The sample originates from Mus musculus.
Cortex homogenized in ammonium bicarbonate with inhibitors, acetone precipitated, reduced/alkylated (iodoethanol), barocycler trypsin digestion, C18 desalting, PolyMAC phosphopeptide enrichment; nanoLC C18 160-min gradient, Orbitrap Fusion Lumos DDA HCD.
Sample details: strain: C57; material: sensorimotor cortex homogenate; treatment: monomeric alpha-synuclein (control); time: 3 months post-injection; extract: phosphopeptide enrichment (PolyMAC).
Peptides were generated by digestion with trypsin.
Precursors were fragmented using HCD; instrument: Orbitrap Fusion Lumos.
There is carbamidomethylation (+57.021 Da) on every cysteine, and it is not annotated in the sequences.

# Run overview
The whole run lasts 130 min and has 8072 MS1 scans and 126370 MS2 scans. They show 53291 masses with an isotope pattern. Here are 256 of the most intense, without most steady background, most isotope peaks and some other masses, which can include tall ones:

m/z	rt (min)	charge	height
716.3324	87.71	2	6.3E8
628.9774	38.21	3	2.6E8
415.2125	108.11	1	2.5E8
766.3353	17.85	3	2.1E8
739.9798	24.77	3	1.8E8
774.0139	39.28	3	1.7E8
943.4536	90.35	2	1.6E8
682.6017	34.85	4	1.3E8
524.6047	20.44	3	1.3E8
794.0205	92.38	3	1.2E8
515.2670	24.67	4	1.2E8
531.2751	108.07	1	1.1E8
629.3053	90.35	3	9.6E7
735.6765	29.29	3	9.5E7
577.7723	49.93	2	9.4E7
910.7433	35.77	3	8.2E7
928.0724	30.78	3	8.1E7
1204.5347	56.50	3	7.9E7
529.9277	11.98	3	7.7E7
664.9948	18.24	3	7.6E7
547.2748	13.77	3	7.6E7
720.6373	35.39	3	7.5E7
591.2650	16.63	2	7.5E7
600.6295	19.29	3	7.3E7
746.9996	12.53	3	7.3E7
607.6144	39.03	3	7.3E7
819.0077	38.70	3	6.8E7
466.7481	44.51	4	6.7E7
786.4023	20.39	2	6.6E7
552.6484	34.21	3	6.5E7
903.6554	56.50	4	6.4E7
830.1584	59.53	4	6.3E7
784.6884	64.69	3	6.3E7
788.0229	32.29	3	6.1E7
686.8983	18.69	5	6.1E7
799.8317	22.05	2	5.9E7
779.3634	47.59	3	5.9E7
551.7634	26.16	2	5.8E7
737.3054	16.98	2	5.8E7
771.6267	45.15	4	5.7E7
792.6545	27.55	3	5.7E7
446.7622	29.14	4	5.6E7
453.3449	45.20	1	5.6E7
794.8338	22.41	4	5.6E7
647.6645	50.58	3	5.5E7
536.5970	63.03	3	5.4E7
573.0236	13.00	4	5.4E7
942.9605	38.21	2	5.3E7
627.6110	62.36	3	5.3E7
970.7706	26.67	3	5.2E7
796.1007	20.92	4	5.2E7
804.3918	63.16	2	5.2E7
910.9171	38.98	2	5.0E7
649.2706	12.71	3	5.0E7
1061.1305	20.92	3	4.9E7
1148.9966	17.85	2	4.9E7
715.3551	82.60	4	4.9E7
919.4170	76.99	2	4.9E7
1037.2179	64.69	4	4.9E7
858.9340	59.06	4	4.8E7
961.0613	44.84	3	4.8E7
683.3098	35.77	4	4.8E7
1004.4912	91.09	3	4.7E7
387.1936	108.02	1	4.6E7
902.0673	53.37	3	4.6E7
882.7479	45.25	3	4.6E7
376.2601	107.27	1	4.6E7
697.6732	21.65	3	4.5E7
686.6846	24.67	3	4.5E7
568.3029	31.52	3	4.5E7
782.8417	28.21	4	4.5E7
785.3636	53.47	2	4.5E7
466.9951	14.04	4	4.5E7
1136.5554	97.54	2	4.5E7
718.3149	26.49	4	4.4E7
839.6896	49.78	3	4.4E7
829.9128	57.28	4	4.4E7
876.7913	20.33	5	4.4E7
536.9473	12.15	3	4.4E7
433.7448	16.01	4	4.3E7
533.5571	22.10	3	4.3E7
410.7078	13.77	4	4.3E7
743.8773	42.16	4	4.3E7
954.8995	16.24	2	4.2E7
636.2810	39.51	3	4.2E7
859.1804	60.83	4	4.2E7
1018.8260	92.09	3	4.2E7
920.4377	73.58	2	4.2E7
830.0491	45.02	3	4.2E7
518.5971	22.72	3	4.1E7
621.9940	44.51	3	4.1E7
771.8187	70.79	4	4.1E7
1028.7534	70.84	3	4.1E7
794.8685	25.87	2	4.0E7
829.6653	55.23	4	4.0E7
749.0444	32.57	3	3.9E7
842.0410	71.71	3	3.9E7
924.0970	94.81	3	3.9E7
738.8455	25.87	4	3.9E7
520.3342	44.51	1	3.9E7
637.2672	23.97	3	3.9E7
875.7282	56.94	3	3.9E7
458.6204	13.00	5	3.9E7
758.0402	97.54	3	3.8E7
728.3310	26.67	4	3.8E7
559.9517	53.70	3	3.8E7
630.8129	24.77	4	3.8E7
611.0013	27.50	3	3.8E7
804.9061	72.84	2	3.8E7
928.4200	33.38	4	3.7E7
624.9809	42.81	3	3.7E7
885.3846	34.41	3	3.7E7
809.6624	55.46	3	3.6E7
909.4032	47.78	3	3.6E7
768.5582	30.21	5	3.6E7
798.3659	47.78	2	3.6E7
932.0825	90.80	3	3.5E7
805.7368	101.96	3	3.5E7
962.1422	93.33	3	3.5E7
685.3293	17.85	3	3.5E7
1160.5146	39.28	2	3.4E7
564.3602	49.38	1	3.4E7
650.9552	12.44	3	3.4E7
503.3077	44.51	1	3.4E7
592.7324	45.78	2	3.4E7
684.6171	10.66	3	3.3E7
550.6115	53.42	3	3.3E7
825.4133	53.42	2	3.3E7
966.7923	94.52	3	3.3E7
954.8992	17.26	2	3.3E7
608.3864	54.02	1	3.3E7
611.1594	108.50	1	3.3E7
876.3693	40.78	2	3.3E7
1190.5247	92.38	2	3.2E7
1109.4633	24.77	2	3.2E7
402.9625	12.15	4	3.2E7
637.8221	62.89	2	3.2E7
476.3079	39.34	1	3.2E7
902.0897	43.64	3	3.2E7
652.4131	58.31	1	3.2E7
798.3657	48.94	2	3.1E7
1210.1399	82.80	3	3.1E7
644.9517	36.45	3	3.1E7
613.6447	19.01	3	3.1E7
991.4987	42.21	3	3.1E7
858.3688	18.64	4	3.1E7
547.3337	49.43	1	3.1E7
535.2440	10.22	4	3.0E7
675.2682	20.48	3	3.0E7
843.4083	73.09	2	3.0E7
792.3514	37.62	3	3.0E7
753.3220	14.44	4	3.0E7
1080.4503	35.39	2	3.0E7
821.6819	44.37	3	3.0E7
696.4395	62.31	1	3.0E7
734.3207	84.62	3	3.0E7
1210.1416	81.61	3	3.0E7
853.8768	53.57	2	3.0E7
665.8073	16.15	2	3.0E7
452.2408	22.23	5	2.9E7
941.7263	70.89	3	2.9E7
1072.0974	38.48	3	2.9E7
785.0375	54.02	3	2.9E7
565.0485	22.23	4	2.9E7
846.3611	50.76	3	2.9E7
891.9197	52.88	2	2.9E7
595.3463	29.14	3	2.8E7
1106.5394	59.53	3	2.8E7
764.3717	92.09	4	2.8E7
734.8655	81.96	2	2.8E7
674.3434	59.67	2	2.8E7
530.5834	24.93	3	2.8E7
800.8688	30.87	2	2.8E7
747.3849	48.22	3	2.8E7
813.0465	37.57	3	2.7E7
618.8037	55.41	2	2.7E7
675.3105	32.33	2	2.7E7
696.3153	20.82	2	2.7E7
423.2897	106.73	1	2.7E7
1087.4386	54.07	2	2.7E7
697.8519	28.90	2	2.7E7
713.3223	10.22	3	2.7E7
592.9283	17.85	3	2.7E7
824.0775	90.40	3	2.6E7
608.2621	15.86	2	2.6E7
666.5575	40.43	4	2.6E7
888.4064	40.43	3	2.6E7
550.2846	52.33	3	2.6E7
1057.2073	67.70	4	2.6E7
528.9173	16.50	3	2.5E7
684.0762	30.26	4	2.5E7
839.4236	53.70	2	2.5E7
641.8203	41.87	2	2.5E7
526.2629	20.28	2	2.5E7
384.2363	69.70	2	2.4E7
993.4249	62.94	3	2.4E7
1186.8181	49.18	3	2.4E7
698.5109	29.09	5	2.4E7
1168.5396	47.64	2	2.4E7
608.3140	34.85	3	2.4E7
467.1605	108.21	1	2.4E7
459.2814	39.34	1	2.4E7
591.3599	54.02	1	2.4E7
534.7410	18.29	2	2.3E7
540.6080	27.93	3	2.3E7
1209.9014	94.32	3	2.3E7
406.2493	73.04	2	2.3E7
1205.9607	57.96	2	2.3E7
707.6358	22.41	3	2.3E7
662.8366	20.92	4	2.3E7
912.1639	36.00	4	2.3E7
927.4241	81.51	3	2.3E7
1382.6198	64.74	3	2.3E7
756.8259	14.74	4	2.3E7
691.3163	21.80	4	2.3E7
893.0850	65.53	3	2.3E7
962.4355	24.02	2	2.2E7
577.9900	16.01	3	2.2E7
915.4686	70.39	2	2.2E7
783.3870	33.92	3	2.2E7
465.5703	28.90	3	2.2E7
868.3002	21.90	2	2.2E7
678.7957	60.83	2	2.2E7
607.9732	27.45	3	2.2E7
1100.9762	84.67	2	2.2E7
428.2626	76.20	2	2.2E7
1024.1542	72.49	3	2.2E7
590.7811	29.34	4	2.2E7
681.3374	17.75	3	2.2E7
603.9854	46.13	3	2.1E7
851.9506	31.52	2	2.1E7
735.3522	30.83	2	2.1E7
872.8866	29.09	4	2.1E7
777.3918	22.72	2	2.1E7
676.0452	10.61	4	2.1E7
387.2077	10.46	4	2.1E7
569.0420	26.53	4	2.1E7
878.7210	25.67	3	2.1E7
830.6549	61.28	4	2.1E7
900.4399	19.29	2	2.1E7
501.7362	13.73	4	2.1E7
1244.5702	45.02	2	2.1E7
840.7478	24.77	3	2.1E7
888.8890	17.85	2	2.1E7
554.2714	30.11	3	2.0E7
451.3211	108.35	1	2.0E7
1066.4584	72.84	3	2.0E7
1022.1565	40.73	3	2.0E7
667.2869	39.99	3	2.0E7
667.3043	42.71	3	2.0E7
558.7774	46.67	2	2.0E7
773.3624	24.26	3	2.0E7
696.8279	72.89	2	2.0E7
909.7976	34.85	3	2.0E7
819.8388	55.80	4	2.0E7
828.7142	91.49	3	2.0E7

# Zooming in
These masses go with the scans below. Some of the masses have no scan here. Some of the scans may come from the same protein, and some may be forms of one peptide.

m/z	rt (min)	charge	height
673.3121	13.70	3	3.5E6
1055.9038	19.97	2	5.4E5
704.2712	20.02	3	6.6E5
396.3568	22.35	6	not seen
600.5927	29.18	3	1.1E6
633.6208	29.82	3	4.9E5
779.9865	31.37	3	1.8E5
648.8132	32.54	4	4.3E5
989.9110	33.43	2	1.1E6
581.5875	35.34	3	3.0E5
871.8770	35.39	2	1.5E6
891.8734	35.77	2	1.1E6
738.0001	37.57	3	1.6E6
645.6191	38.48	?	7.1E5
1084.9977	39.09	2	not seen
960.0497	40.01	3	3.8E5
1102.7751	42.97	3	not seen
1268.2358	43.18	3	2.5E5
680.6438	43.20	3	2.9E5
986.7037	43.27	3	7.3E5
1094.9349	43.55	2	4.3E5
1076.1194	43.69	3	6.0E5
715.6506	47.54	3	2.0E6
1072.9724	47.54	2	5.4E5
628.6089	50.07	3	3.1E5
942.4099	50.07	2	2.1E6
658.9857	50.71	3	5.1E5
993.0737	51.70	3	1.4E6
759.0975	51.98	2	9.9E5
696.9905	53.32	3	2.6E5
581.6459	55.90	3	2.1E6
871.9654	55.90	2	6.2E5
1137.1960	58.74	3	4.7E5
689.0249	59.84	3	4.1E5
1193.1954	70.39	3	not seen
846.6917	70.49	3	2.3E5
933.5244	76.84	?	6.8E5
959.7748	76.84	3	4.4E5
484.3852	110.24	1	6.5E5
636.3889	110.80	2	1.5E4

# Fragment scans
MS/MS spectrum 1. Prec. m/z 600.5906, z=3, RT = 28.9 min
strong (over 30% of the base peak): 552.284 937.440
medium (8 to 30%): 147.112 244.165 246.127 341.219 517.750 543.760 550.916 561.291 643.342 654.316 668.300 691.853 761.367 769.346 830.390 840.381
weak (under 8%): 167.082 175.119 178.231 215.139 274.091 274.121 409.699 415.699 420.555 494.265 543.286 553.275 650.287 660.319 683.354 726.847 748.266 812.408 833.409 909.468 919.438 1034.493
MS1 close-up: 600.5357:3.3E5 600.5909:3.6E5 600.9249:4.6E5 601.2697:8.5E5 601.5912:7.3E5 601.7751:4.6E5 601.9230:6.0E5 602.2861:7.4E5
Rank 1: QGS[+79.9663]PTQSPPADTSFGSR
Estimated probability: 0.55
Other candidates: QGSPTQS[+79.9663]PPADTSFGSR - 0.20; QGSPT[+79.9663]QSPPADTSFGSR - 0.10
From: Regulating synaptic membrane exocytosis protein 1 (Rims1, Q99NE5)
Peak labels (best match): 175.119: y1; 517.750: y10^2+; 553.275: y5; 654.316: y6; 668.300: b7-98; 748.266: b7-18; 769.346: y7; 840.381: y8; 919.438: y9-18; 937.440: y9; 1034.493: y10

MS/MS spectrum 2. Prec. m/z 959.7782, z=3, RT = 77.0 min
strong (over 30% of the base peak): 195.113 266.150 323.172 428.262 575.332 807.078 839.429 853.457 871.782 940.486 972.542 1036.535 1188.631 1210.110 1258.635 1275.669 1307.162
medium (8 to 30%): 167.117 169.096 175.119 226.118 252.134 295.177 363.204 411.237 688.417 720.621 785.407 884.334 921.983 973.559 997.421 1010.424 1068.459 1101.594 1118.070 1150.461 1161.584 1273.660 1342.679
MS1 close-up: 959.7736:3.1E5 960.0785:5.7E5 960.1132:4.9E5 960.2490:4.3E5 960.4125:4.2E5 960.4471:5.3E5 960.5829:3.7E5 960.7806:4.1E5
Rank 1: QPS[+79.9663]RESTDGSINSYSSEGNLIFPGVR
Estimated probability: 0.20
Other candidates: QPSRESTDGS[+79.9663]INSYSSEGNLIFPGVR - 0.20; QPSRES[+79.9663]TDGSINSYSSEGNLIFPGVR - 0.20; QPSRESTDGSINS[+79.9663]YSSEGNLIFPGVR - 0.10
From: Regulating synaptic membrane exocytosis protein 1 (Rims1, Q99NE5), if the peptide is right
Peak labels (best match): 175.119: y1; 226.118: b2; 411.237: y4-17; 428.262: y4; 575.332: y5; 688.417: y6; 1101.594: y10; 1188.631: y11; 1258.635: y12-17; 1275.669: y12

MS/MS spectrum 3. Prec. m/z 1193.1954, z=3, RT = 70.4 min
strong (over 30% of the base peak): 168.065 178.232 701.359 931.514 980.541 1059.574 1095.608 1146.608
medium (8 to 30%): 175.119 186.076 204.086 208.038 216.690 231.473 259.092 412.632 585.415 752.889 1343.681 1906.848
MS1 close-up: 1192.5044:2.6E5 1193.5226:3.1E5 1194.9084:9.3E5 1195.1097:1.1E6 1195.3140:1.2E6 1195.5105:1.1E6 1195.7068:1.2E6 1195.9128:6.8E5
Rank 1: VTKQNS[+79.9663]LNDECCQSDLEDNVSQGSSDALLLR picked at isotope +2
Estimated probability: 0.20
Other candidates: VTKQNSLNDECCQS[+79.9663]DLEDNVSQGSSDALLLR picked at isotope +2 - 0.20; VT[+79.9663]KQNSLNDECCQSDLEDNVSQGSSDALLLR picked at isotope +2 - 0.15
From: BTB/POZ domain-containing protein KCTD8 (Kctd8, Q50H33), if the peptide is right
Peak labels (best match): 175.119: y1; 585.415: y5; 931.514: y9; 1059.574: y10; 1146.608: y11

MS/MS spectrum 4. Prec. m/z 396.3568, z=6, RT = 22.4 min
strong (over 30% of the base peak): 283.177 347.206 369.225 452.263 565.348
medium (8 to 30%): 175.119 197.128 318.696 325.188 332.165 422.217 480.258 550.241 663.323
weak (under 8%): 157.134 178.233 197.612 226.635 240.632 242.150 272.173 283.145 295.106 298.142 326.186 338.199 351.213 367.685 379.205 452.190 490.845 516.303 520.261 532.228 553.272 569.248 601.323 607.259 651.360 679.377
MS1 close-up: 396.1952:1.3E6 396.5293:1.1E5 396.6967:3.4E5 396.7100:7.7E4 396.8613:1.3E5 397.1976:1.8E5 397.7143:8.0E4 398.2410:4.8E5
Rank 1: LQTHDESS[+79.9663]LPLPQPSPFM[+15.9949]PR
Estimated probability: 0.35
Other candidates: LQTHDESSLPLPQPS[+79.9663]PFM[+15.9949]PR - 0.30; LQTHDES[+79.9663]SLPLPQPSPFM[+15.9949]PR - 0.20
From: Regulating synaptic membrane exocytosis protein 1 (Rims1, Q99NE5)
Peak labels (best match): 175.119: y1; 240.632: b4^2+; 242.150: b2; 272.173: y2; 298.142: b5^2+; 325.188: b3-18; 332.165: y5^2+; 452.263: a4; 480.258: b4; 663.323: y5

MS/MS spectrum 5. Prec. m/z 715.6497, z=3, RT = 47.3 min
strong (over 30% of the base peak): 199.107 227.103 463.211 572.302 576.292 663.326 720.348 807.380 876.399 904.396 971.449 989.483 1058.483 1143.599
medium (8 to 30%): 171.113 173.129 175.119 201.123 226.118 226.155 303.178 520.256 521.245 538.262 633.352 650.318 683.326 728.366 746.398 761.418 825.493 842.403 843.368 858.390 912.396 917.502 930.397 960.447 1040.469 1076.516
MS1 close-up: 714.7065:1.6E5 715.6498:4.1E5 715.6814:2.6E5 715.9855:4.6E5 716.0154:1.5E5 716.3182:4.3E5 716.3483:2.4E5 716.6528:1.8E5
Rank 1: KPPEFEGGESLS[+79.9663]SGSLCQR
Estimated probability: 0.98
From: Serine/threonine-protein kinase MARK1 (Mark1, Q8VHJ5)
Peak labels: 173.129: int SL-28; 175.119: y1; 199.107: int PE-28; 201.123: int SL; 226.155: b2; 227.103: int PE; 303.178: y2; 463.211: y3; 576.292: y4; 663.326: y5; 720.348: y6; 728.366: b6; 807.380: y7; 842.403: b8; 876.399: y8-98; 971.449: b9; 989.483: y9-98; 1040.469: b10-18; 1058.483: b10; 1076.516: y10-98

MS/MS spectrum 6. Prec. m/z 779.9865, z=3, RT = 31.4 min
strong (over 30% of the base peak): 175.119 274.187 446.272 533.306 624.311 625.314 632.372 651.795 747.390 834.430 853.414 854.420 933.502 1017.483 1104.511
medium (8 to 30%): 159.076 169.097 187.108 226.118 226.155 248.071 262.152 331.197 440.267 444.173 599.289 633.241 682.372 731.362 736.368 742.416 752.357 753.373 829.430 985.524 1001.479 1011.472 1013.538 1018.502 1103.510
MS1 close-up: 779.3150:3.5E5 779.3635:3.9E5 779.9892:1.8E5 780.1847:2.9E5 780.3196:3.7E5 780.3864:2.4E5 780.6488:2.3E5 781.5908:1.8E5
Rank 1: SCDNAS[+79.9663]AKSSDSDVSDVSAISR
Estimated probability: 0.30
Other candidates: SCDNASAKSS[+79.9663]DSDVSDVSAISR - 0.20; SCDNASAKSSDS[+79.9663]DVSDVSAISR - 0.15; SCDNASAKS[+79.9663]SDSDVSDVSAISR - 0.15
From: Regulating synaptic membrane exocytosis protein 1 (Rims1, Q99NE5)
Peak labels (best match): 175.119: y1; 248.071: b2; 262.152: y2; 446.272: y4; 533.306: y5; 632.372: y6; 834.430: y8; 933.502: y9

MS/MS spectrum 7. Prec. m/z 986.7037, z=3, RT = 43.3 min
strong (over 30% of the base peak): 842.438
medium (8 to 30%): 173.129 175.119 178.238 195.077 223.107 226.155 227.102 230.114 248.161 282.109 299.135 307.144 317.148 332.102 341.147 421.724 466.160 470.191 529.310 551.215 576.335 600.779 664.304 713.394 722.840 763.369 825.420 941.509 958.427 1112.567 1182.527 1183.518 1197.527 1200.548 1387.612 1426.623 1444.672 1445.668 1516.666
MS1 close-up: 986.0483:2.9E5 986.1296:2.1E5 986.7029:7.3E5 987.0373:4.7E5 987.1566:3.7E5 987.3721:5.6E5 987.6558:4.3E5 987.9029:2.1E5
Rank 1: YS[+79.9663]DTTDS[+79.9663]DPENEPFDEDQHSQITK
Estimated probability: 0.20
Other candidates: YS[+79.9663]DTT[+79.9663]DSDPENEPFDEDQHSQITK - 0.10; YS[+79.9663]DT[+79.9663]TDSDPENEPFDEDQHSQITK - 0.10; YSDT[+79.9663]TDS[+79.9663]DPENEPFDEDQHSQITK - 0.10
From: Phosphatidylinositol 3,4,5-trisphosphate 3-phosphatase and dual-specificity protein phosphatase PTEN (Pten, Q3UUN5), if the peptide is right
Peak labels (best match): 248.161: y2; 341.147: int PEN; 470.191: int PENE; 576.335: y5; 600.779: y10^2+; 713.394: y6; 722.840: y12^2+; 1183.518: y10-17; 1200.548: y10; 1444.672: y12; 1445.668: y12 M+1

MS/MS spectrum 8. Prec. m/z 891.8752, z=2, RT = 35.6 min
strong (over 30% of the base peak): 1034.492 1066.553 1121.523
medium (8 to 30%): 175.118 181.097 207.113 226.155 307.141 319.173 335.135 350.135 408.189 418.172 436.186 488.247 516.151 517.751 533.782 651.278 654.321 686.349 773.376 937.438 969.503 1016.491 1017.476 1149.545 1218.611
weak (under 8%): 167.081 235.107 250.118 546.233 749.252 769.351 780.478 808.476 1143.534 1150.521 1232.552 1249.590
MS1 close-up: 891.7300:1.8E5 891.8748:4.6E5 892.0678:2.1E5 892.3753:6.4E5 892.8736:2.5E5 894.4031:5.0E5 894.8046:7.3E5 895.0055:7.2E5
Rank 1: [-17.0265]-QGS[+79.9663]PTQSPPADTSFGSR
Estimated probability: 0.95
From: Regulating synaptic membrane exocytosis protein 1 (Rims1, Q99NE5)
Peak labels: 175.118: y1; 207.113: int SF-28; 235.107: int SF; 319.173: y3; 335.135: b4-98; 436.186: b5-98; 516.151: b5-18; 517.751: y10^2+; 651.278: b7-98; 654.321: y6; 749.252: b7; 769.351: y7; 937.438: y9; 1016.491: y10-18; 1017.476: y10-17; 1034.492: y10; 1121.523: y11; 1232.552: y12-17; 1249.590: y12

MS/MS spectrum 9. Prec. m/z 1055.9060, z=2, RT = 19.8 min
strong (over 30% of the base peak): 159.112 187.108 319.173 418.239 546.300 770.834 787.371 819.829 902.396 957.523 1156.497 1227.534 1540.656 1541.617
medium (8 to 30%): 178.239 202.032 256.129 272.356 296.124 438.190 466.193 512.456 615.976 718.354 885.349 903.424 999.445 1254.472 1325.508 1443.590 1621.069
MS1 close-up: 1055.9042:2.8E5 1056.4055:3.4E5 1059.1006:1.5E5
Rank 1: SVSTPSEAGS[+79.9663]QDS[+79.9663]GDGAVGSR
Estimated probability: 0.95
From: Cytoplasmic dynein 1 intermediate chain 2 (Dync1i2, O88487)
Peak labels: 159.112: a2; 187.108: b2; 256.129: b3-18; 319.173: y3; 418.239: y4; 546.300: y6; 718.354: y8; 787.371: y9-98; 819.829: y17-98^2+; 885.349: y9; 902.396: y10-98; 1254.472: y13-98; 1325.508: y14-98

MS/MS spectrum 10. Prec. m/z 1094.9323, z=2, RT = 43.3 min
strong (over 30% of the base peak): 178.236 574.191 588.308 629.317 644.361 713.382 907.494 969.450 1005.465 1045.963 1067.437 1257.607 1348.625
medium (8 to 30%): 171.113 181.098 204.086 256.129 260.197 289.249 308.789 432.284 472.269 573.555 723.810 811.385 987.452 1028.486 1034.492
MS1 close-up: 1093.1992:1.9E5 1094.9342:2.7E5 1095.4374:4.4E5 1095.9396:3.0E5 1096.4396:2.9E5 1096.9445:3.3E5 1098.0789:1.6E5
Rank 1: NSSTGPTPDCS[+79.9663]PPS[+79.9663]PDTALK
Estimated probability: 0.45
Other candidates: NSSTGPT[+79.9663]PDCSPPS[+79.9663]PDTALK - 0.15; NS[+79.9663]STGPTPDCSPPS[+79.9663]PDTALK - 0.15; NSS[+79.9663]TGPTPDCSPPS[+79.9663]PDTALK - 0.10
From: Ankyrin repeat and sterile alpha motif domain-containing protein 1B (Anks1b, Q8BIZ1)
Peak labels (best match): 256.129: int TGP; 260.197: y2; 432.284: y4; 574.191: int PPS[+79.9663]PD; 644.361: y6; 713.382: y7-98; 723.810: y13-98^2+; 907.494: y9-98; 987.452: y9-18; 1005.465: y9

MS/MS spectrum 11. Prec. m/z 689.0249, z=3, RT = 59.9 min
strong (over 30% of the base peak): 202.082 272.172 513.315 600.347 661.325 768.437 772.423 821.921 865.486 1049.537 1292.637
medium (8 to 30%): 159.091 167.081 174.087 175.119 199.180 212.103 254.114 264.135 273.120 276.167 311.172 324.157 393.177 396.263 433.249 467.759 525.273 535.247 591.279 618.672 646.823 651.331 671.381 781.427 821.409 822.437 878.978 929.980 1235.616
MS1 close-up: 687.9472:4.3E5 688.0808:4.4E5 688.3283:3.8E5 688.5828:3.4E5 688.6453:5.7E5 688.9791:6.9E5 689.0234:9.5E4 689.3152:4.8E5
Rank 1: LPNVPLQRS[+79.9663]LDEIHPTR
Estimated probability: 0.50
Other candidates: LPNVPLQRSLDEIHPT[+79.9663]R - 0.35
From: Regulating synaptic membrane exocytosis protein 1 (Rims1, Q99NE5)
Peak labels (best match): 175.119: y1; 276.167: y2; 311.172: int PNV; 525.273: y9-98^2+; 651.331: y16^3+; 772.423: y13-98^2+; 821.409: y13^2+; 878.978: y15-98^2+; 1049.537: y9-98

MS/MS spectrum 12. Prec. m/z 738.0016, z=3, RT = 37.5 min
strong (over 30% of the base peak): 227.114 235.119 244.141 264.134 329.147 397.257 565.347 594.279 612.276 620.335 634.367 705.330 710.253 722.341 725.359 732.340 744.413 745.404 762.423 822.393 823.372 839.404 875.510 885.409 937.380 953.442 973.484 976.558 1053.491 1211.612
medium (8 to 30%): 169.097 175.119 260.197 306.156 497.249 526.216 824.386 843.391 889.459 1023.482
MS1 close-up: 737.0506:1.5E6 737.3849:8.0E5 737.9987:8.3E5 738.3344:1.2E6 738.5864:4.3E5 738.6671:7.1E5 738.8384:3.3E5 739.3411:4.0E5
Rank 1: SRPSS[+79.9663]DLNNSTLQS[+79.9663]PAHLK
Estimated probability: 0.55
Other candidates: SRPS[+79.9663]SDLNNSTLQS[+79.9663]PAHLK - 0.40
From: Serine/threonine-protein kinase MARK1 (Mark1, Q8VHJ5)
Peak labels (best match): 169.097: int PA; 227.114: b2-17; 244.141: b2; 260.197: y2; 306.156: int PAH; 397.257: y3; 497.249: b5-98; 526.216: b9^2+; 565.347: y5; 612.276: b6-98; 634.367: y6-98; 710.253: b6; 725.359: b7-98; 732.340: y6; 762.423: y7-98; 839.404: b8-98; 875.510: y8-98; 937.380: b8; 953.442: b9-98; 973.484: y8; 976.558: y9-98

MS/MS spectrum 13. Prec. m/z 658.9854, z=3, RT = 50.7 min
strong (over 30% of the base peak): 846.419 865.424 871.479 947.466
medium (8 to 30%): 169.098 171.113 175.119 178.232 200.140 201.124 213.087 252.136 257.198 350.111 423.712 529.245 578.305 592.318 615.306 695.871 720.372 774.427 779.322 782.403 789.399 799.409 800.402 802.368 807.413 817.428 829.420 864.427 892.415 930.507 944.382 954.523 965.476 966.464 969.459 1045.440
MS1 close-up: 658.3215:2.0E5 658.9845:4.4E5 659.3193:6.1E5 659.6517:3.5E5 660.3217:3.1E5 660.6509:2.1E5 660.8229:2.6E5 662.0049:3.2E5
Rank 1: KKSPDFNLTGS[+79.9663]QSNMLK
Estimated probability: 0.70
Other candidates: KKS[+79.9663]PDFNLTGSQSNMLK - 0.10; KKSPDFNLT[+79.9663]GSQSNMLK - 0.05
From: Glutamate receptor ionotropic, NMDA 2A (Grin2a, P35436)
Peak labels (best match): 213.087: int PD; 257.198: b2; 423.712: y8-98^2+; 592.318: y5; 720.372: y6; 789.399: y7-98; 799.409: b7-18; 800.402: b7-17; 817.428: b7; 846.419: y8-98; 930.507: b8; 947.466: y9-98; 1045.440: y9

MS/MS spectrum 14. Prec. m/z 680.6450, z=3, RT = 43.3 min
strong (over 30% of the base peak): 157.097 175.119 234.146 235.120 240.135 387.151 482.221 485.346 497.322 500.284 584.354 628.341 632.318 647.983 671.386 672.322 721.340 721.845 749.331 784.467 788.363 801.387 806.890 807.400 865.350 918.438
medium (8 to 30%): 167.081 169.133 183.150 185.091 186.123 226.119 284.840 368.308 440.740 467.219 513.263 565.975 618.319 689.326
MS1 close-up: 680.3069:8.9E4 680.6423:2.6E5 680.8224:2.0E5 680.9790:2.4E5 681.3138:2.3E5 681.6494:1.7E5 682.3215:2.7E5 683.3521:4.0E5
Rank 1: SPSDLS[+79.9663]PES[+79.9663]PVLSSPPKR
Estimated probability: 0.65
Other candidates: S[+79.9663]PSDLSPES[+79.9663]PVLSSPPKR - 0.10; S[+79.9663]PSDLS[+79.9663]PESPVLSSPPKR - 0.10
From: Stathmin-3 (Stmn3, O70166)
Peak labels (best match): 157.097: a2; 167.081: b2-18; 175.119: y1; 185.091: b2; 387.151: b4; 482.221: b5-18; 497.322: y4; 584.354: y5; 647.983: p-98^3+; 671.386: y6; 721.845: y13-98^2+; 784.467: y7

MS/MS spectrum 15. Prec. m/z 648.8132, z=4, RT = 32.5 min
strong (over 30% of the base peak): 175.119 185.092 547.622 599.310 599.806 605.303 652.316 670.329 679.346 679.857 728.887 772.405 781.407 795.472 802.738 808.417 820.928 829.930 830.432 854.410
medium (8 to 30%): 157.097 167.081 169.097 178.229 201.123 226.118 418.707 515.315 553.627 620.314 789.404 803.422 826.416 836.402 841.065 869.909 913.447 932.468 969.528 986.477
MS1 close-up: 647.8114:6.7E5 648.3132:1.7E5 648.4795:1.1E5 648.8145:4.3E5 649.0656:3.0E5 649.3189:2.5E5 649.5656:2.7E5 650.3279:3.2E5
Rank 1: AGGGRPSSPSPSVVS[+79.9663]EKEKEELER
Estimated probability: 0.90
From: Calcium-dependent secretion activator 1 (Cadps, Q80TJ1)
Peak labels: 157.097: int PS-28; 167.081: int PS-18; 175.119: y1; 185.092: int PS; 418.707: b10-18^2+; 652.316: b8-18; 670.329: b8; 679.346: y11-98^2+; 728.887: y12-98^2+; 772.405: y13-98^2+; 803.422: y6; 820.928: y14-98^2+; 826.416: a10; 836.402: b10-18; 841.065: y23^3+; 854.410: b10; 869.909: y14^2+; 913.447: y15^2+; 932.468: y7

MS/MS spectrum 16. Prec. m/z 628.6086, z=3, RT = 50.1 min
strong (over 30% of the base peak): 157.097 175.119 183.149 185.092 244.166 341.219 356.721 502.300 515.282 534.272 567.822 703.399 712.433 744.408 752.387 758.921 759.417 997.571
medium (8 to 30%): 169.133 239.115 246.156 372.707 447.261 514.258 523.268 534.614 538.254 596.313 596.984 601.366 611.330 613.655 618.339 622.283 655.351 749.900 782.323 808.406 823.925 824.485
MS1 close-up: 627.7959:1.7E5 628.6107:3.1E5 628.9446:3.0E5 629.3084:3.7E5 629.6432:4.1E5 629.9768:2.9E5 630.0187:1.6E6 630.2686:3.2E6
Rank 1: SPSDLS[+79.9663]PES[+79.9663]PVLSSPPK
Estimated probability: 0.75
Other candidates: SPS[+79.9663]DLSPES[+79.9663]PVLSSPPK - 0.05
From: Stathmin-3 (Stmn3, O70166)
Peak labels (best match): 157.097: a2; 185.092: b2; 244.166: y2; 341.219: y3; 447.261: y9-98^2+; 515.282: y5; 824.485: y8

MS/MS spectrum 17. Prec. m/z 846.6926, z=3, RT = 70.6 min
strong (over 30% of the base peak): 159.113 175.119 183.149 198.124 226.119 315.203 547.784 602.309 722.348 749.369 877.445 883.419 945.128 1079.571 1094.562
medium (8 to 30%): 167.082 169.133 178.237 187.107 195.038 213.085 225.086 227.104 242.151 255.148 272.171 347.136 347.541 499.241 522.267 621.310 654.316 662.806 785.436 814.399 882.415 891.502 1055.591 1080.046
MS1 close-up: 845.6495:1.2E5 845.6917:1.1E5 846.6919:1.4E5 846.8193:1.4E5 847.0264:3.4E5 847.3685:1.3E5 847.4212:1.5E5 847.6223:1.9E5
Rank 1: SVCTLQITDT[+79.9663]TGS[+79.9663]HQFPAMQR
Estimated probability: 0.15
Other candidates: SVCTLQITDTT[+79.9663]GS[+79.9663]HQFPAMQR - 0.15; SVCTLQITDT[+79.9663]T[+79.9663]GSHQFPAMQR - 0.10; SVCTLQIT[+79.9663]DT[+79.9663]TGSHQFPAMQR - 0.10
From: GTP-binding protein Di-Ras1 (Diras1, Q91Z61), if the peptide is right
Peak labels (best match): 159.113: a2; 175.119: y1; 187.107: b2; 347.136: b3; 499.241: y8-17^2+; 602.309: y5; 749.369: y6; 877.445: y7

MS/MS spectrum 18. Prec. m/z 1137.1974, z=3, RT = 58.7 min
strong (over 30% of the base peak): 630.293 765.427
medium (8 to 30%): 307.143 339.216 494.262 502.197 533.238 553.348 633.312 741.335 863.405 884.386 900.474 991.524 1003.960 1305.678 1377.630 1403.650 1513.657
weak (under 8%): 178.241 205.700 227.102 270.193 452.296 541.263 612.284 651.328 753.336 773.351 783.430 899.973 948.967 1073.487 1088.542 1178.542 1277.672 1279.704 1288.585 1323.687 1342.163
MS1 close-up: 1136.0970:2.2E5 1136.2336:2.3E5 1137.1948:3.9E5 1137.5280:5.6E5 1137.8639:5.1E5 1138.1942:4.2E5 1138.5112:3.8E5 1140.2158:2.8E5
Rank 1: RLS[+79.9663]LTPDPEKGEPPALDPESQGGEAQPPECK
Estimated probability: 0.85
From: FK506-binding protein 15 (Fkbp15, Q6P9Q6)
Peak labels: 227.102: int PE; 270.193: b2; 307.143: y2; 339.216: b3-98; 452.296: b4-98; 494.262: int PPALD; 533.238: y4; 541.263: int PEKGE; 553.348: b5-98; 612.284: y5-18; 630.293: y5; 633.312: b5-18; 651.328: b5; 765.427: b7-98; 863.405: b7; 899.973: b17-98^2+; 900.474: b17-98^2+ M+1; 948.967: b17^2+; 991.524: b9-98; 1003.960: y19^2+; 1305.678: b12-98; 1403.650: b12; 1513.657: y14

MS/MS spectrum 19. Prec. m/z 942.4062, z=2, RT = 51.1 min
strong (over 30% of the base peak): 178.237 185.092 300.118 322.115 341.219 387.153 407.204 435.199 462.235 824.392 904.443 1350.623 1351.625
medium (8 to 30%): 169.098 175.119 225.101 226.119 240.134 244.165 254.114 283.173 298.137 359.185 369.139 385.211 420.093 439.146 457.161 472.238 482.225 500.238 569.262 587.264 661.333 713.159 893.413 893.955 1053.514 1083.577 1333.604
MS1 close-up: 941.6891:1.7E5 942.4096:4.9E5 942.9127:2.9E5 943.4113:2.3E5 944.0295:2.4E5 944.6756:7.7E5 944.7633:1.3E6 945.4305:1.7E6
Rank 1: SPSDLSPES[+79.9663]PVLSS[+79.9663]PPK
Estimated probability: 0.55
Other candidates: SPSDLS[+79.9663]PESPVLSS[+79.9663]PPK - 0.15; SPSDLSPES[+79.9663]PVLS[+79.9663]SPPK - 0.15
From: Stathmin-3 (Stmn3, O70166)
Peak labels (best match): 185.092: b2; 244.165: y2; 254.114: b3-18; 300.118: int PSD; 341.219: y3; 369.139: b4-18; 387.153: b4; 472.238: a5; 482.225: b5-18; 500.238: b5; 569.262: b6-18; 587.264: b6; 893.413: p-98^2+; 904.443: y8

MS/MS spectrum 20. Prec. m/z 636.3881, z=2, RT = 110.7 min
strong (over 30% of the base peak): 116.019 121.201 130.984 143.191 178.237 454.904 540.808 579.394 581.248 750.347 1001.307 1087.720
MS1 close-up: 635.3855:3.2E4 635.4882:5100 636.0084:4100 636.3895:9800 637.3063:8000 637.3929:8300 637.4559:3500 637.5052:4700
Rank 1: LRPVLRYQAR
Estimated probability: 0.40
From: Uncharacterized protein (A230020J21Rik, Q8CAM2), if the peptide is right
Peak labels: 579.394: b5

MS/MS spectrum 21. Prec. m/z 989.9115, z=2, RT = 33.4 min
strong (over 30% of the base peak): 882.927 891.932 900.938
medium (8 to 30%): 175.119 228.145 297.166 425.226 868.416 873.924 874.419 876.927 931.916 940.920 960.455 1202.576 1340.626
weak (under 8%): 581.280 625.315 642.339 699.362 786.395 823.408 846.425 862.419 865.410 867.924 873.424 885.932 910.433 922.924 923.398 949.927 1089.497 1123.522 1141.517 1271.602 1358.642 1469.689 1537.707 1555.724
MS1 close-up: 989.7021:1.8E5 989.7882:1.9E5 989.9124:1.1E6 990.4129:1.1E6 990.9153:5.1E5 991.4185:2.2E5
Rank 1: RAS[+79.9663]QSS[+79.9663]LESSSGPPCIR
Estimated probability: 0.75
Other candidates: RAS[+79.9663]QS[+79.9663]SLESSSGPPCIR - 0.25
From: Regulating synaptic membrane exocytosis protein 1 (Rims1, Q99NE5)
Peak labels (best match): 175.119: y1; 228.145: b2; 297.166: b3-98; 425.226: b4-98; 625.315: y5-17; 642.339: y5; 699.362: y6; 786.395: y7; 873.424: y8; 940.920: p-98^2+; 960.455: y9; 1089.497: y10; 1202.576: y11; 1271.602: y12-98; 1358.642: y13-98

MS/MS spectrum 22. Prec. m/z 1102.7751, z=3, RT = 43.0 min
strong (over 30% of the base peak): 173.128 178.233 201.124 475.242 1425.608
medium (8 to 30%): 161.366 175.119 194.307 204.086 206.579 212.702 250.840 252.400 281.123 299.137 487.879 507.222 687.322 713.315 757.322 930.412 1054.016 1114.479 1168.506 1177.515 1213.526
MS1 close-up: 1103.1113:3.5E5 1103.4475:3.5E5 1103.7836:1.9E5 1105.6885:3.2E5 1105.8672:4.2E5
Rank 1: TVEEPSNPEASSSTSVT[+79.9663]PDVS[+79.9663]DNEPDHYR
Estimated probability: 0.20
Other candidates: TVEEPS[+79.9663]NPEASSSTSVTPDVS[+79.9663]DNEPDHYR - 0.15; TVEEPSNPEASSSTS[+79.9663]VTPDVS[+79.9663]DNEPDHYR - 0.15; TVEEPSNPEASSS[+79.9663]TSVTPDVS[+79.9663]DNEPDHYR - 0.10
From: Phosphatidylinositol 3,4,5-trisphosphate 3-phosphatase and dual-specificity protein phosphatase PTEN (Pten, Q3UUN5), if the peptide is right
Peak labels (best match): 173.128: a2; 175.119: y1; 201.124: b2; 281.123: int PSN-18; 299.137: int PSN; 475.242: y3; 687.322: y5; 930.412: y7; 1213.526: y10-98; 1425.608: y12-98

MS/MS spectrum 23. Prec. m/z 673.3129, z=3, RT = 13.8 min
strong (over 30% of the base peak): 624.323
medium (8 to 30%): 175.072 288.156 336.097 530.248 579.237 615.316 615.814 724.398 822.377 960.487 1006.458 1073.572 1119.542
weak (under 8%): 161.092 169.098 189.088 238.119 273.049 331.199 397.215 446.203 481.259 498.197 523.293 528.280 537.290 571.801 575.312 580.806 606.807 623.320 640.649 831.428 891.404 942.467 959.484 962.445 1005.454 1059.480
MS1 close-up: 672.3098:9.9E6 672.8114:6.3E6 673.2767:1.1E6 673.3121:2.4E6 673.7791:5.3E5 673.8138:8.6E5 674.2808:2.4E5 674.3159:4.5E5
Rank 1: no peptide assigned

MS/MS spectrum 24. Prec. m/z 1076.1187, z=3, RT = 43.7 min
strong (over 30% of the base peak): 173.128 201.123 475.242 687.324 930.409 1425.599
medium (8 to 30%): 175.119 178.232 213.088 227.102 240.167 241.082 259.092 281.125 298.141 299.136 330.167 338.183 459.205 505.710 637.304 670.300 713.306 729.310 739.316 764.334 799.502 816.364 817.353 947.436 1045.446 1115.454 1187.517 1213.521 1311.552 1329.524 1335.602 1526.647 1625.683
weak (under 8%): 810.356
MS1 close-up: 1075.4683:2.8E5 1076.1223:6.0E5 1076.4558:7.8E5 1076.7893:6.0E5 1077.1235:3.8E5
Rank 1: TVEEPSNPEASSSTSVTPDVS[+79.9663]DNEPDHYR
Estimated probability: 0.90
From: Phosphatidylinositol 3,4,5-trisphosphate 3-phosphatase and dual-specificity protein phosphatase PTEN (Pten, Q3UUN5)
Peak labels: 173.128: a2; 175.119: y1; 201.123: b2; 213.088: int PD; 227.102: int EP; 241.082: int EE-18; 259.092: int EE; 281.125: int PSN-18; 298.141: int PEA; 299.136: int PSN; 330.167: b3; 338.183: y2; 459.205: b4; 475.242: y3; 670.300: y5-17; 687.324: y5; 713.306: y12-98^2+; 739.316: b7-18; 816.364: y6; 930.409: y7; 1045.446: y8; 1213.521: y10-98; 1425.599: y12-98; 1526.647: y13-98

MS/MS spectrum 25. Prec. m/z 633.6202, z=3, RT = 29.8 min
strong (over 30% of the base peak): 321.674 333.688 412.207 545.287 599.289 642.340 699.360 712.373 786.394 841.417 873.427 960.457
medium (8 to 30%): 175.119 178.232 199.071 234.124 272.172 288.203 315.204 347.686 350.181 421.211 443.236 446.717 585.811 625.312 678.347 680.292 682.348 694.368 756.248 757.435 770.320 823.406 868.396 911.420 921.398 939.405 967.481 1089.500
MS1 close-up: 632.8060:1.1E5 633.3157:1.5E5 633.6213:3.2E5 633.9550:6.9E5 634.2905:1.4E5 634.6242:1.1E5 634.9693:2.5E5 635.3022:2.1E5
Rank 1: RASQS[+79.9663]SLESSSGPPCIR
Estimated probability: 0.50
Other candidates: RASQSS[+79.9663]LESSSGPPCIR - 0.45
From: Regulating synaptic membrane exocytosis protein 1 (Rims1, Q99NE5)
Peak labels (best match): 175.119: y1; 288.203: y2; 321.674: y5^2+; 350.181: y6^2+; 421.211: b8-98^2+; 443.236: b4; 545.287: y4; 599.289: b6-98; 625.312: y5-17; 642.340: y5; 699.360: y6; 712.373: b7-98; 786.394: y7; 841.417: b8-98; 873.427: y8; 960.457: y9; 1089.500: y10

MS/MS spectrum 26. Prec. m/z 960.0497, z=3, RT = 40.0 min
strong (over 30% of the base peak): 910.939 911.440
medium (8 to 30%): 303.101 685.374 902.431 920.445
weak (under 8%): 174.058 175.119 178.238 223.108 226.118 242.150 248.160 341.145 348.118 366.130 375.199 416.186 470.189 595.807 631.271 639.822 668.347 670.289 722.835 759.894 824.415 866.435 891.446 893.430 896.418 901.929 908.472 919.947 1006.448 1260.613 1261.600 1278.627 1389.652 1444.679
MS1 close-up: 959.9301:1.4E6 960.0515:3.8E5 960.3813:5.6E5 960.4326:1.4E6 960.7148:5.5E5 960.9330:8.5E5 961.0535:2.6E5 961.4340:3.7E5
Rank 1: YSDTTDS[+79.9663]DPENEPFDEDQHSQITK
Estimated probability: 0.30
Other candidates: YSDTT[+79.9663]DSDPENEPFDEDQHSQITK - 0.15; YSDT[+79.9663]TDSDPENEPFDEDQHSQITK - 0.10
From: Phosphatidylinositol 3,4,5-trisphosphate 3-phosphatase and dual-specificity protein phosphatase PTEN (Pten, Q3UUN5), if the peptide is right
Peak labels (best match): 223.108: a2; 248.160: y2; 348.118: b3-18; 366.130: b3; 722.835: y12^2+; 824.415: y7-17; 1006.448: y17-17^2+; 1444.679: y12

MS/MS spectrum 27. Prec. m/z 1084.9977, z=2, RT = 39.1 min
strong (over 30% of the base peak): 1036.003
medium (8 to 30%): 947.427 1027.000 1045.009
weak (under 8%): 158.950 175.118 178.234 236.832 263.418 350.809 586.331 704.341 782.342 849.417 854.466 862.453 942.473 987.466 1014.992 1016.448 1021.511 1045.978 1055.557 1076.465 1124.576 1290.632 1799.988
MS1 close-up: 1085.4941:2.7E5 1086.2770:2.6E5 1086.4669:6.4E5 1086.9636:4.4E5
Rank 1: SMESLRQDS[+79.9663]LNQNPVSQR
Estimated probability: 0.90
From: Glutamate receptor ionotropic, NMDA 2A (Grin2a, P35436)
Peak labels: 175.118: y1; 586.331: y5; 704.341: b6; 862.453: y15-98^2+; 942.473: y8; 947.427: b8; 1016.448: b9-98; 1036.003: p-98^2+; 1055.557: y9; 1124.576: y10-98

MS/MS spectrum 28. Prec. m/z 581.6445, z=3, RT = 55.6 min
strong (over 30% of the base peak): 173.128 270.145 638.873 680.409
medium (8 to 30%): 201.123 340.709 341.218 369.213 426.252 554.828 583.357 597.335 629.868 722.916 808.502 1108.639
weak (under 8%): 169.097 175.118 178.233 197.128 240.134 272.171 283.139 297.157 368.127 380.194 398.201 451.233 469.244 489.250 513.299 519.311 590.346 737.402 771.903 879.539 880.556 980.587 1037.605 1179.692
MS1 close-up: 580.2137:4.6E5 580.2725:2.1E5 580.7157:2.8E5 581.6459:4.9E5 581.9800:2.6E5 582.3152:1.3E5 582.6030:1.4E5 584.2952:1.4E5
Rank 1: SLS[+79.9663]VPAAGTAKPPTLPR
Estimated probability: 0.99
From: Isoform E of Tuberin (Tsc2, Q61037-6) (or a close relative)
Peak labels: 169.097: int PA; 173.128: a2; 175.118: y1; 197.128: int VP; 201.123: b2; 240.134: int PAA; 270.145: b3-98; 272.171: y2; 297.157: int PAAG; 340.709: y6^2+; 368.127: b3; 369.213: b4-98; 398.201: int PAAGT; 519.311: y10^2+; 554.828: y11^2+; 583.357: y5; 590.346: y12^2+; 629.868: y13-18^2+; 638.873: y13^2+; 680.409: y6; 722.916: y15-98^2+; 771.903: y15^2+; 808.502: y7; 879.539: y8; 980.587: y9; 1037.605: y10; 1108.639: y11; 1179.692: y12

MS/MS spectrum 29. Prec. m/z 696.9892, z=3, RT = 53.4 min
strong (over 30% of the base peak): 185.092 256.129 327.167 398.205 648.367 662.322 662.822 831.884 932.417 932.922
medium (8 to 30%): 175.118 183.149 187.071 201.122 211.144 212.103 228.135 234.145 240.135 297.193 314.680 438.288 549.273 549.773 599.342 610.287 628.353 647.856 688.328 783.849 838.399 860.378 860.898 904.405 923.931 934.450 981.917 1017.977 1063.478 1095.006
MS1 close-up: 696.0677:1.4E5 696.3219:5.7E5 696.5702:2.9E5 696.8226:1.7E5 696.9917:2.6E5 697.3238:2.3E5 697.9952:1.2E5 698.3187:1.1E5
Rank 1: SHNASIIDMGEESENQLSK
Estimated probability: 0.90
From: Calcium-dependent secretion activator 1 (Cadps, Q80TJ1)
Peak labels: 234.145: y2; 610.287: b6; 831.884: y15-17^2+; 838.399: b8; 923.931: y17-18^2+; 932.922: y17^2+; 934.450: y8; 1063.478: y9

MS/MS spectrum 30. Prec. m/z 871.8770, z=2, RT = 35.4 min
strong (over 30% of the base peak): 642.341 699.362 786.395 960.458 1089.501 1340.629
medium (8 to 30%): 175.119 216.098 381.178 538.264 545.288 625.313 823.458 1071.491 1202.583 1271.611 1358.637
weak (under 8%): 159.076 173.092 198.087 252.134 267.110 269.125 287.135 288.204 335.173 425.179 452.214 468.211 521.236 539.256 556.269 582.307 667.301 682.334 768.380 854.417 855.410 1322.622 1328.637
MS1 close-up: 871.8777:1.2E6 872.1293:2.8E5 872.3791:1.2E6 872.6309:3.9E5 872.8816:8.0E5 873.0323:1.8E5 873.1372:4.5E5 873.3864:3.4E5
Rank 1: ASQSS[+79.9663]LESSSGPPCIR
Estimated probability: 0.85
Other candidates: ASQS[+79.9663]SLESSSGPPCIR - 0.10
From: Regulating synaptic membrane exocytosis protein 1 (Rims1, Q99NE5)
Peak labels (best match): 159.076: b2; 175.119: y1; 198.087: int SQ-18; 216.098: int SQ; 252.134: int GPP; 269.125: b3-18; 287.135: b3; 288.204: y2; 545.288: y4; 556.269: b6-98; 625.313: y5-17; 642.341: y5; 682.334: y6-17; 699.362: y6; 768.380: y7-18; 786.395: y7; 855.410: y8-18; 960.458: y9; 1071.491: y10-18; 1089.501: y10; 1202.583: y11; 1271.611: y12-98; 1358.637: y13-98

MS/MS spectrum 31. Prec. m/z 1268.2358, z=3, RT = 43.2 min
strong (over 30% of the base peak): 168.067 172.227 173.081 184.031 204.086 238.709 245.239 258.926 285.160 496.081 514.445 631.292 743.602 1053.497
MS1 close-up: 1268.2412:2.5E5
Rank 1: ETQT[+79.9663]PVTAQPKEDEEEEDDVATPKPPVEPEEEK picked at isotope +2
Estimated probability: 0.40
Other candidates: ETQTPVTAQPKEDEEEEDDVAT[+79.9663]PKPPVEPEEEK picked at isotope +2 - 0.10; ET[+79.9663]QTPVTAQPKEDEEEEDDVATPKPPVEPEEEK picked at isotope +2 - 0.05
From: Cytoplasmic dynein 1 intermediate chain 2 (Dync1i2, O88487), if the peptide is right
Peak labels (best match): 631.292: y5; 1053.497: y9

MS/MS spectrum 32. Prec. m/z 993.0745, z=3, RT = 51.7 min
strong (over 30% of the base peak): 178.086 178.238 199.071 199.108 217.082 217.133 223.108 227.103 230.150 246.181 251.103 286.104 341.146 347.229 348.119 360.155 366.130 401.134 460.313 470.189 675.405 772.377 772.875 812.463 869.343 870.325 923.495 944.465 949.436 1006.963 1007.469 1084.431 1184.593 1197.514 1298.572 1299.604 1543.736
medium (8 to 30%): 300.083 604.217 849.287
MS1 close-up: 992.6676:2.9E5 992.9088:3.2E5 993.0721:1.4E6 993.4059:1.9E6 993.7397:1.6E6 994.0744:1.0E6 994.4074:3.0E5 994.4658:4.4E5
Rank 1: YSDTTDS[+79.9663]DPENEPFDEDQHSQITKV
Estimated probability: 0.65
Other candidates: YSDTT[+79.9663]DSDPENEPFDEDQHSQITKV - 0.15; YSDT[+79.9663]TDSDPENEPFDEDQHSQITKV - 0.10
From: Phosphatidylinositol 3,4,5-trisphosphate 3-phosphatase and dual-specificity protein phosphatase PTEN (Pten, Q3UUN5)
Peak labels (best match): 199.071: int DT-18; 199.108: int PE-28; 217.082: int DT; 223.108: a2; 227.103: int PE; 230.150: int TK; 246.181: y2; 251.103: b2; 341.146: int PEN; 347.229: y3; 348.119: b3-18; 360.155: int PFD; 366.130: b3; 460.313: y4; 470.189: int PENE; 675.405: y6; 772.377: y13^2+; 772.875: y13^2+ M+1; 812.463: y7; 923.495: y8-17; 949.436: y16-18^2+; 1006.963: y17^2+; 1007.469: y17^2+ M+1; 1184.593: y10; 1543.736: y13

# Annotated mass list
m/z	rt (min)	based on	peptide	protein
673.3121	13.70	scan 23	not assigned	-
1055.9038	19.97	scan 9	SVSTPSEAGS[+79.9663]QDS[+79.9663]GDGAVGSR	Dync1i2
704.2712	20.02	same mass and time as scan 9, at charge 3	SVSTPSEAGS[+79.9663]QDS[+79.9663]GDGAVGSR	Dync1i2
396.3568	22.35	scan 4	LQTHDESS[+79.9663]LPLPQPSPFM[+15.9949]PR (site uncertain)	Rims1
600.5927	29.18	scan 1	QGS[+79.9663]PTQSPPADTSFGSR (site uncertain)	Rims1
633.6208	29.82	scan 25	RASQS[+79.9663]SLESSSGPPCIR (site uncertain)	Rims1
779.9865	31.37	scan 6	SCDNAS[+79.9663]AKSSDSDVSDVSAISR (site uncertain)	Rims1
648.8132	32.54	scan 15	AGGGRPSSPSPSVVS[+79.9663]EKEKEELER	Cadps
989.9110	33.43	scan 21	RAS[+79.9663]QSS[+79.9663]LESSSGPPCIR (site uncertain)	Rims1
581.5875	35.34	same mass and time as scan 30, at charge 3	ASQSS[+79.9663]LESSSGPPCIR (site uncertain)	Rims1
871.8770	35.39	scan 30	ASQSS[+79.9663]LESSSGPPCIR (site uncertain)	Rims1
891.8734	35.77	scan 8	[-17.0265]-QGS[+79.9663]PTQSPPADTSFGSR	Rims1
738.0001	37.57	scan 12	SRPSS[+79.9663]DLNNSTLQS[+79.9663]PAHLK (site uncertain)	Mark1
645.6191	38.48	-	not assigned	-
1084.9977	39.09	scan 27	SMESLRQDS[+79.9663]LNQNPVSQR	Grin2a
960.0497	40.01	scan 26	YSDTTDS[+79.9663]DPENEPFDEDQHSQITK (only a guess)	Pten, if the peptide is right
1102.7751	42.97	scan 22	TVEEPSNPEASSSTSVT[+79.9663]PDVS[+79.9663]DNEPDHYR (only a guess)	Pten, if the peptide is right
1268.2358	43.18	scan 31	ETQT[+79.9663]PVTAQPKEDEEEEDDVATPKPPVEPEEEK picked at isotope +2 (only a guess)	Dync1i2, if the peptide is right
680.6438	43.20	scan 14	SPSDLS[+79.9663]PES[+79.9663]PVLSSPPKR (site uncertain)	Stmn3
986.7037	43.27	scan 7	YS[+79.9663]DTTDS[+79.9663]DPENEPFDEDQHSQITK (only a guess)	Pten, if the peptide is right
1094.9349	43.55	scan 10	NSSTGPTPDCS[+79.9663]PPS[+79.9663]PDTALK (site uncertain)	Anks1b
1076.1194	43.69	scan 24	TVEEPSNPEASSSTSVTPDVS[+79.9663]DNEPDHYR	Pten
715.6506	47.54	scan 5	KPPEFEGGESLS[+79.9663]SGSLCQR	Mark1
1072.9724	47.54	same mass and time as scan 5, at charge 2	KPPEFEGGESLS[+79.9663]SGSLCQR	Mark1
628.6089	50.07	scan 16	SPSDLS[+79.9663]PES[+79.9663]PVLSSPPK (site uncertain)	Stmn3
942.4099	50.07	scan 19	SPSDLSPES[+79.9663]PVLSS[+79.9663]PPK (site uncertain)	Stmn3
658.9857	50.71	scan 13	KKSPDFNLTGS[+79.9663]QSNMLK (site uncertain)	Grin2a
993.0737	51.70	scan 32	YSDTTDS[+79.9663]DPENEPFDEDQHSQITKV (site uncertain)	Pten
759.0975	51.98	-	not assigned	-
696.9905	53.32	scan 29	SHNASIIDMGEESENQLSK	Cadps
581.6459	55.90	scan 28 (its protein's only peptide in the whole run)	SLS[+79.9663]VPAAGTAKPPTLPR	Tsc2 (or a close relative) (rests on one peptide)
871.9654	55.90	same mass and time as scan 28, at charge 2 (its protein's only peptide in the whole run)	SLS[+79.9663]VPAAGTAKPPTLPR	Tsc2 (or a close relative) (rests on one peptide)
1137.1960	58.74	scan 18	RLS[+79.9663]LTPDPEKGEPPALDPESQGGEAQPPECK	Fkbp15
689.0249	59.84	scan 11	LPNVPLQRS[+79.9663]LDEIHPTR (site uncertain)	Rims1
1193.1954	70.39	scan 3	VTKQNS[+79.9663]LNDECCQSDLEDNVSQGSSDALLLR picked at isotope +2 (only a guess)	Kctd8, if the peptide is right
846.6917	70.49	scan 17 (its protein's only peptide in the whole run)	SVCTLQITDT[+79.9663]TGS[+79.9663]HQFPAMQR (only a guess)	Diras1, if the peptide is right (rests on one peptide)
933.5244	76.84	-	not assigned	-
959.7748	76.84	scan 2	QPS[+79.9663]RESTDGSINSYSSEGNLIFPGVR (only a guess)	Rims1, if the peptide is right
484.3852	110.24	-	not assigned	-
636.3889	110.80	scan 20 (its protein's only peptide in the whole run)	LRPVLRYQAR (only a guess)	Uncharacterized protein (Q8CAM2), if the peptide is right (rests on one peptide)

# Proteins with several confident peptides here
- Scans 1, 4, 6, 8, 11, 21, 25 and 30: 6 peptides of Regulating synaptic membrane exocytosis protein 1 (Rims1, Q99NE5). These scans cover residues 702-721, 804-820, 1021-1037, 1102-1123 and 1446-1462 of its 1463 residues. Scan 2 may belong here too.
- Scans 5 and 12: 2 peptides of Serine/threonine-protein kinase MARK1 (Mark1, Q8VHJ5). These scans cover residues 371-408 of its 795 residues.
- Scans 13 and 27: 2 peptides of Glutamate receptor ionotropic, NMDA 2A (Grin2a, P35436). These scans cover residues 880-896 and 1017-1034 of its 1464 residues.
- Scans 14, 16 and 19: 2 peptides of Stathmin-3 (Stmn3, O70166). These scans cover residues 60-77 of its 180 residues.
- Scans 15 and 29: 2 peptides of Calcium-dependent secretion activator 1 (Cadps, Q80TJ1). These scans cover residues 82-105 and 371-389 of its 1355 residues.
- Scans 24 and 32: 2 peptides of Phosphatidylinositol 3,4,5-trisphosphate 3-phosphatase and dual-specificity protein phosphatase PTEN (Pten, Q3UUN5). These scans cover residues 354-407 of its 407 residues. Scans 7, 22 and 26 may belong here too.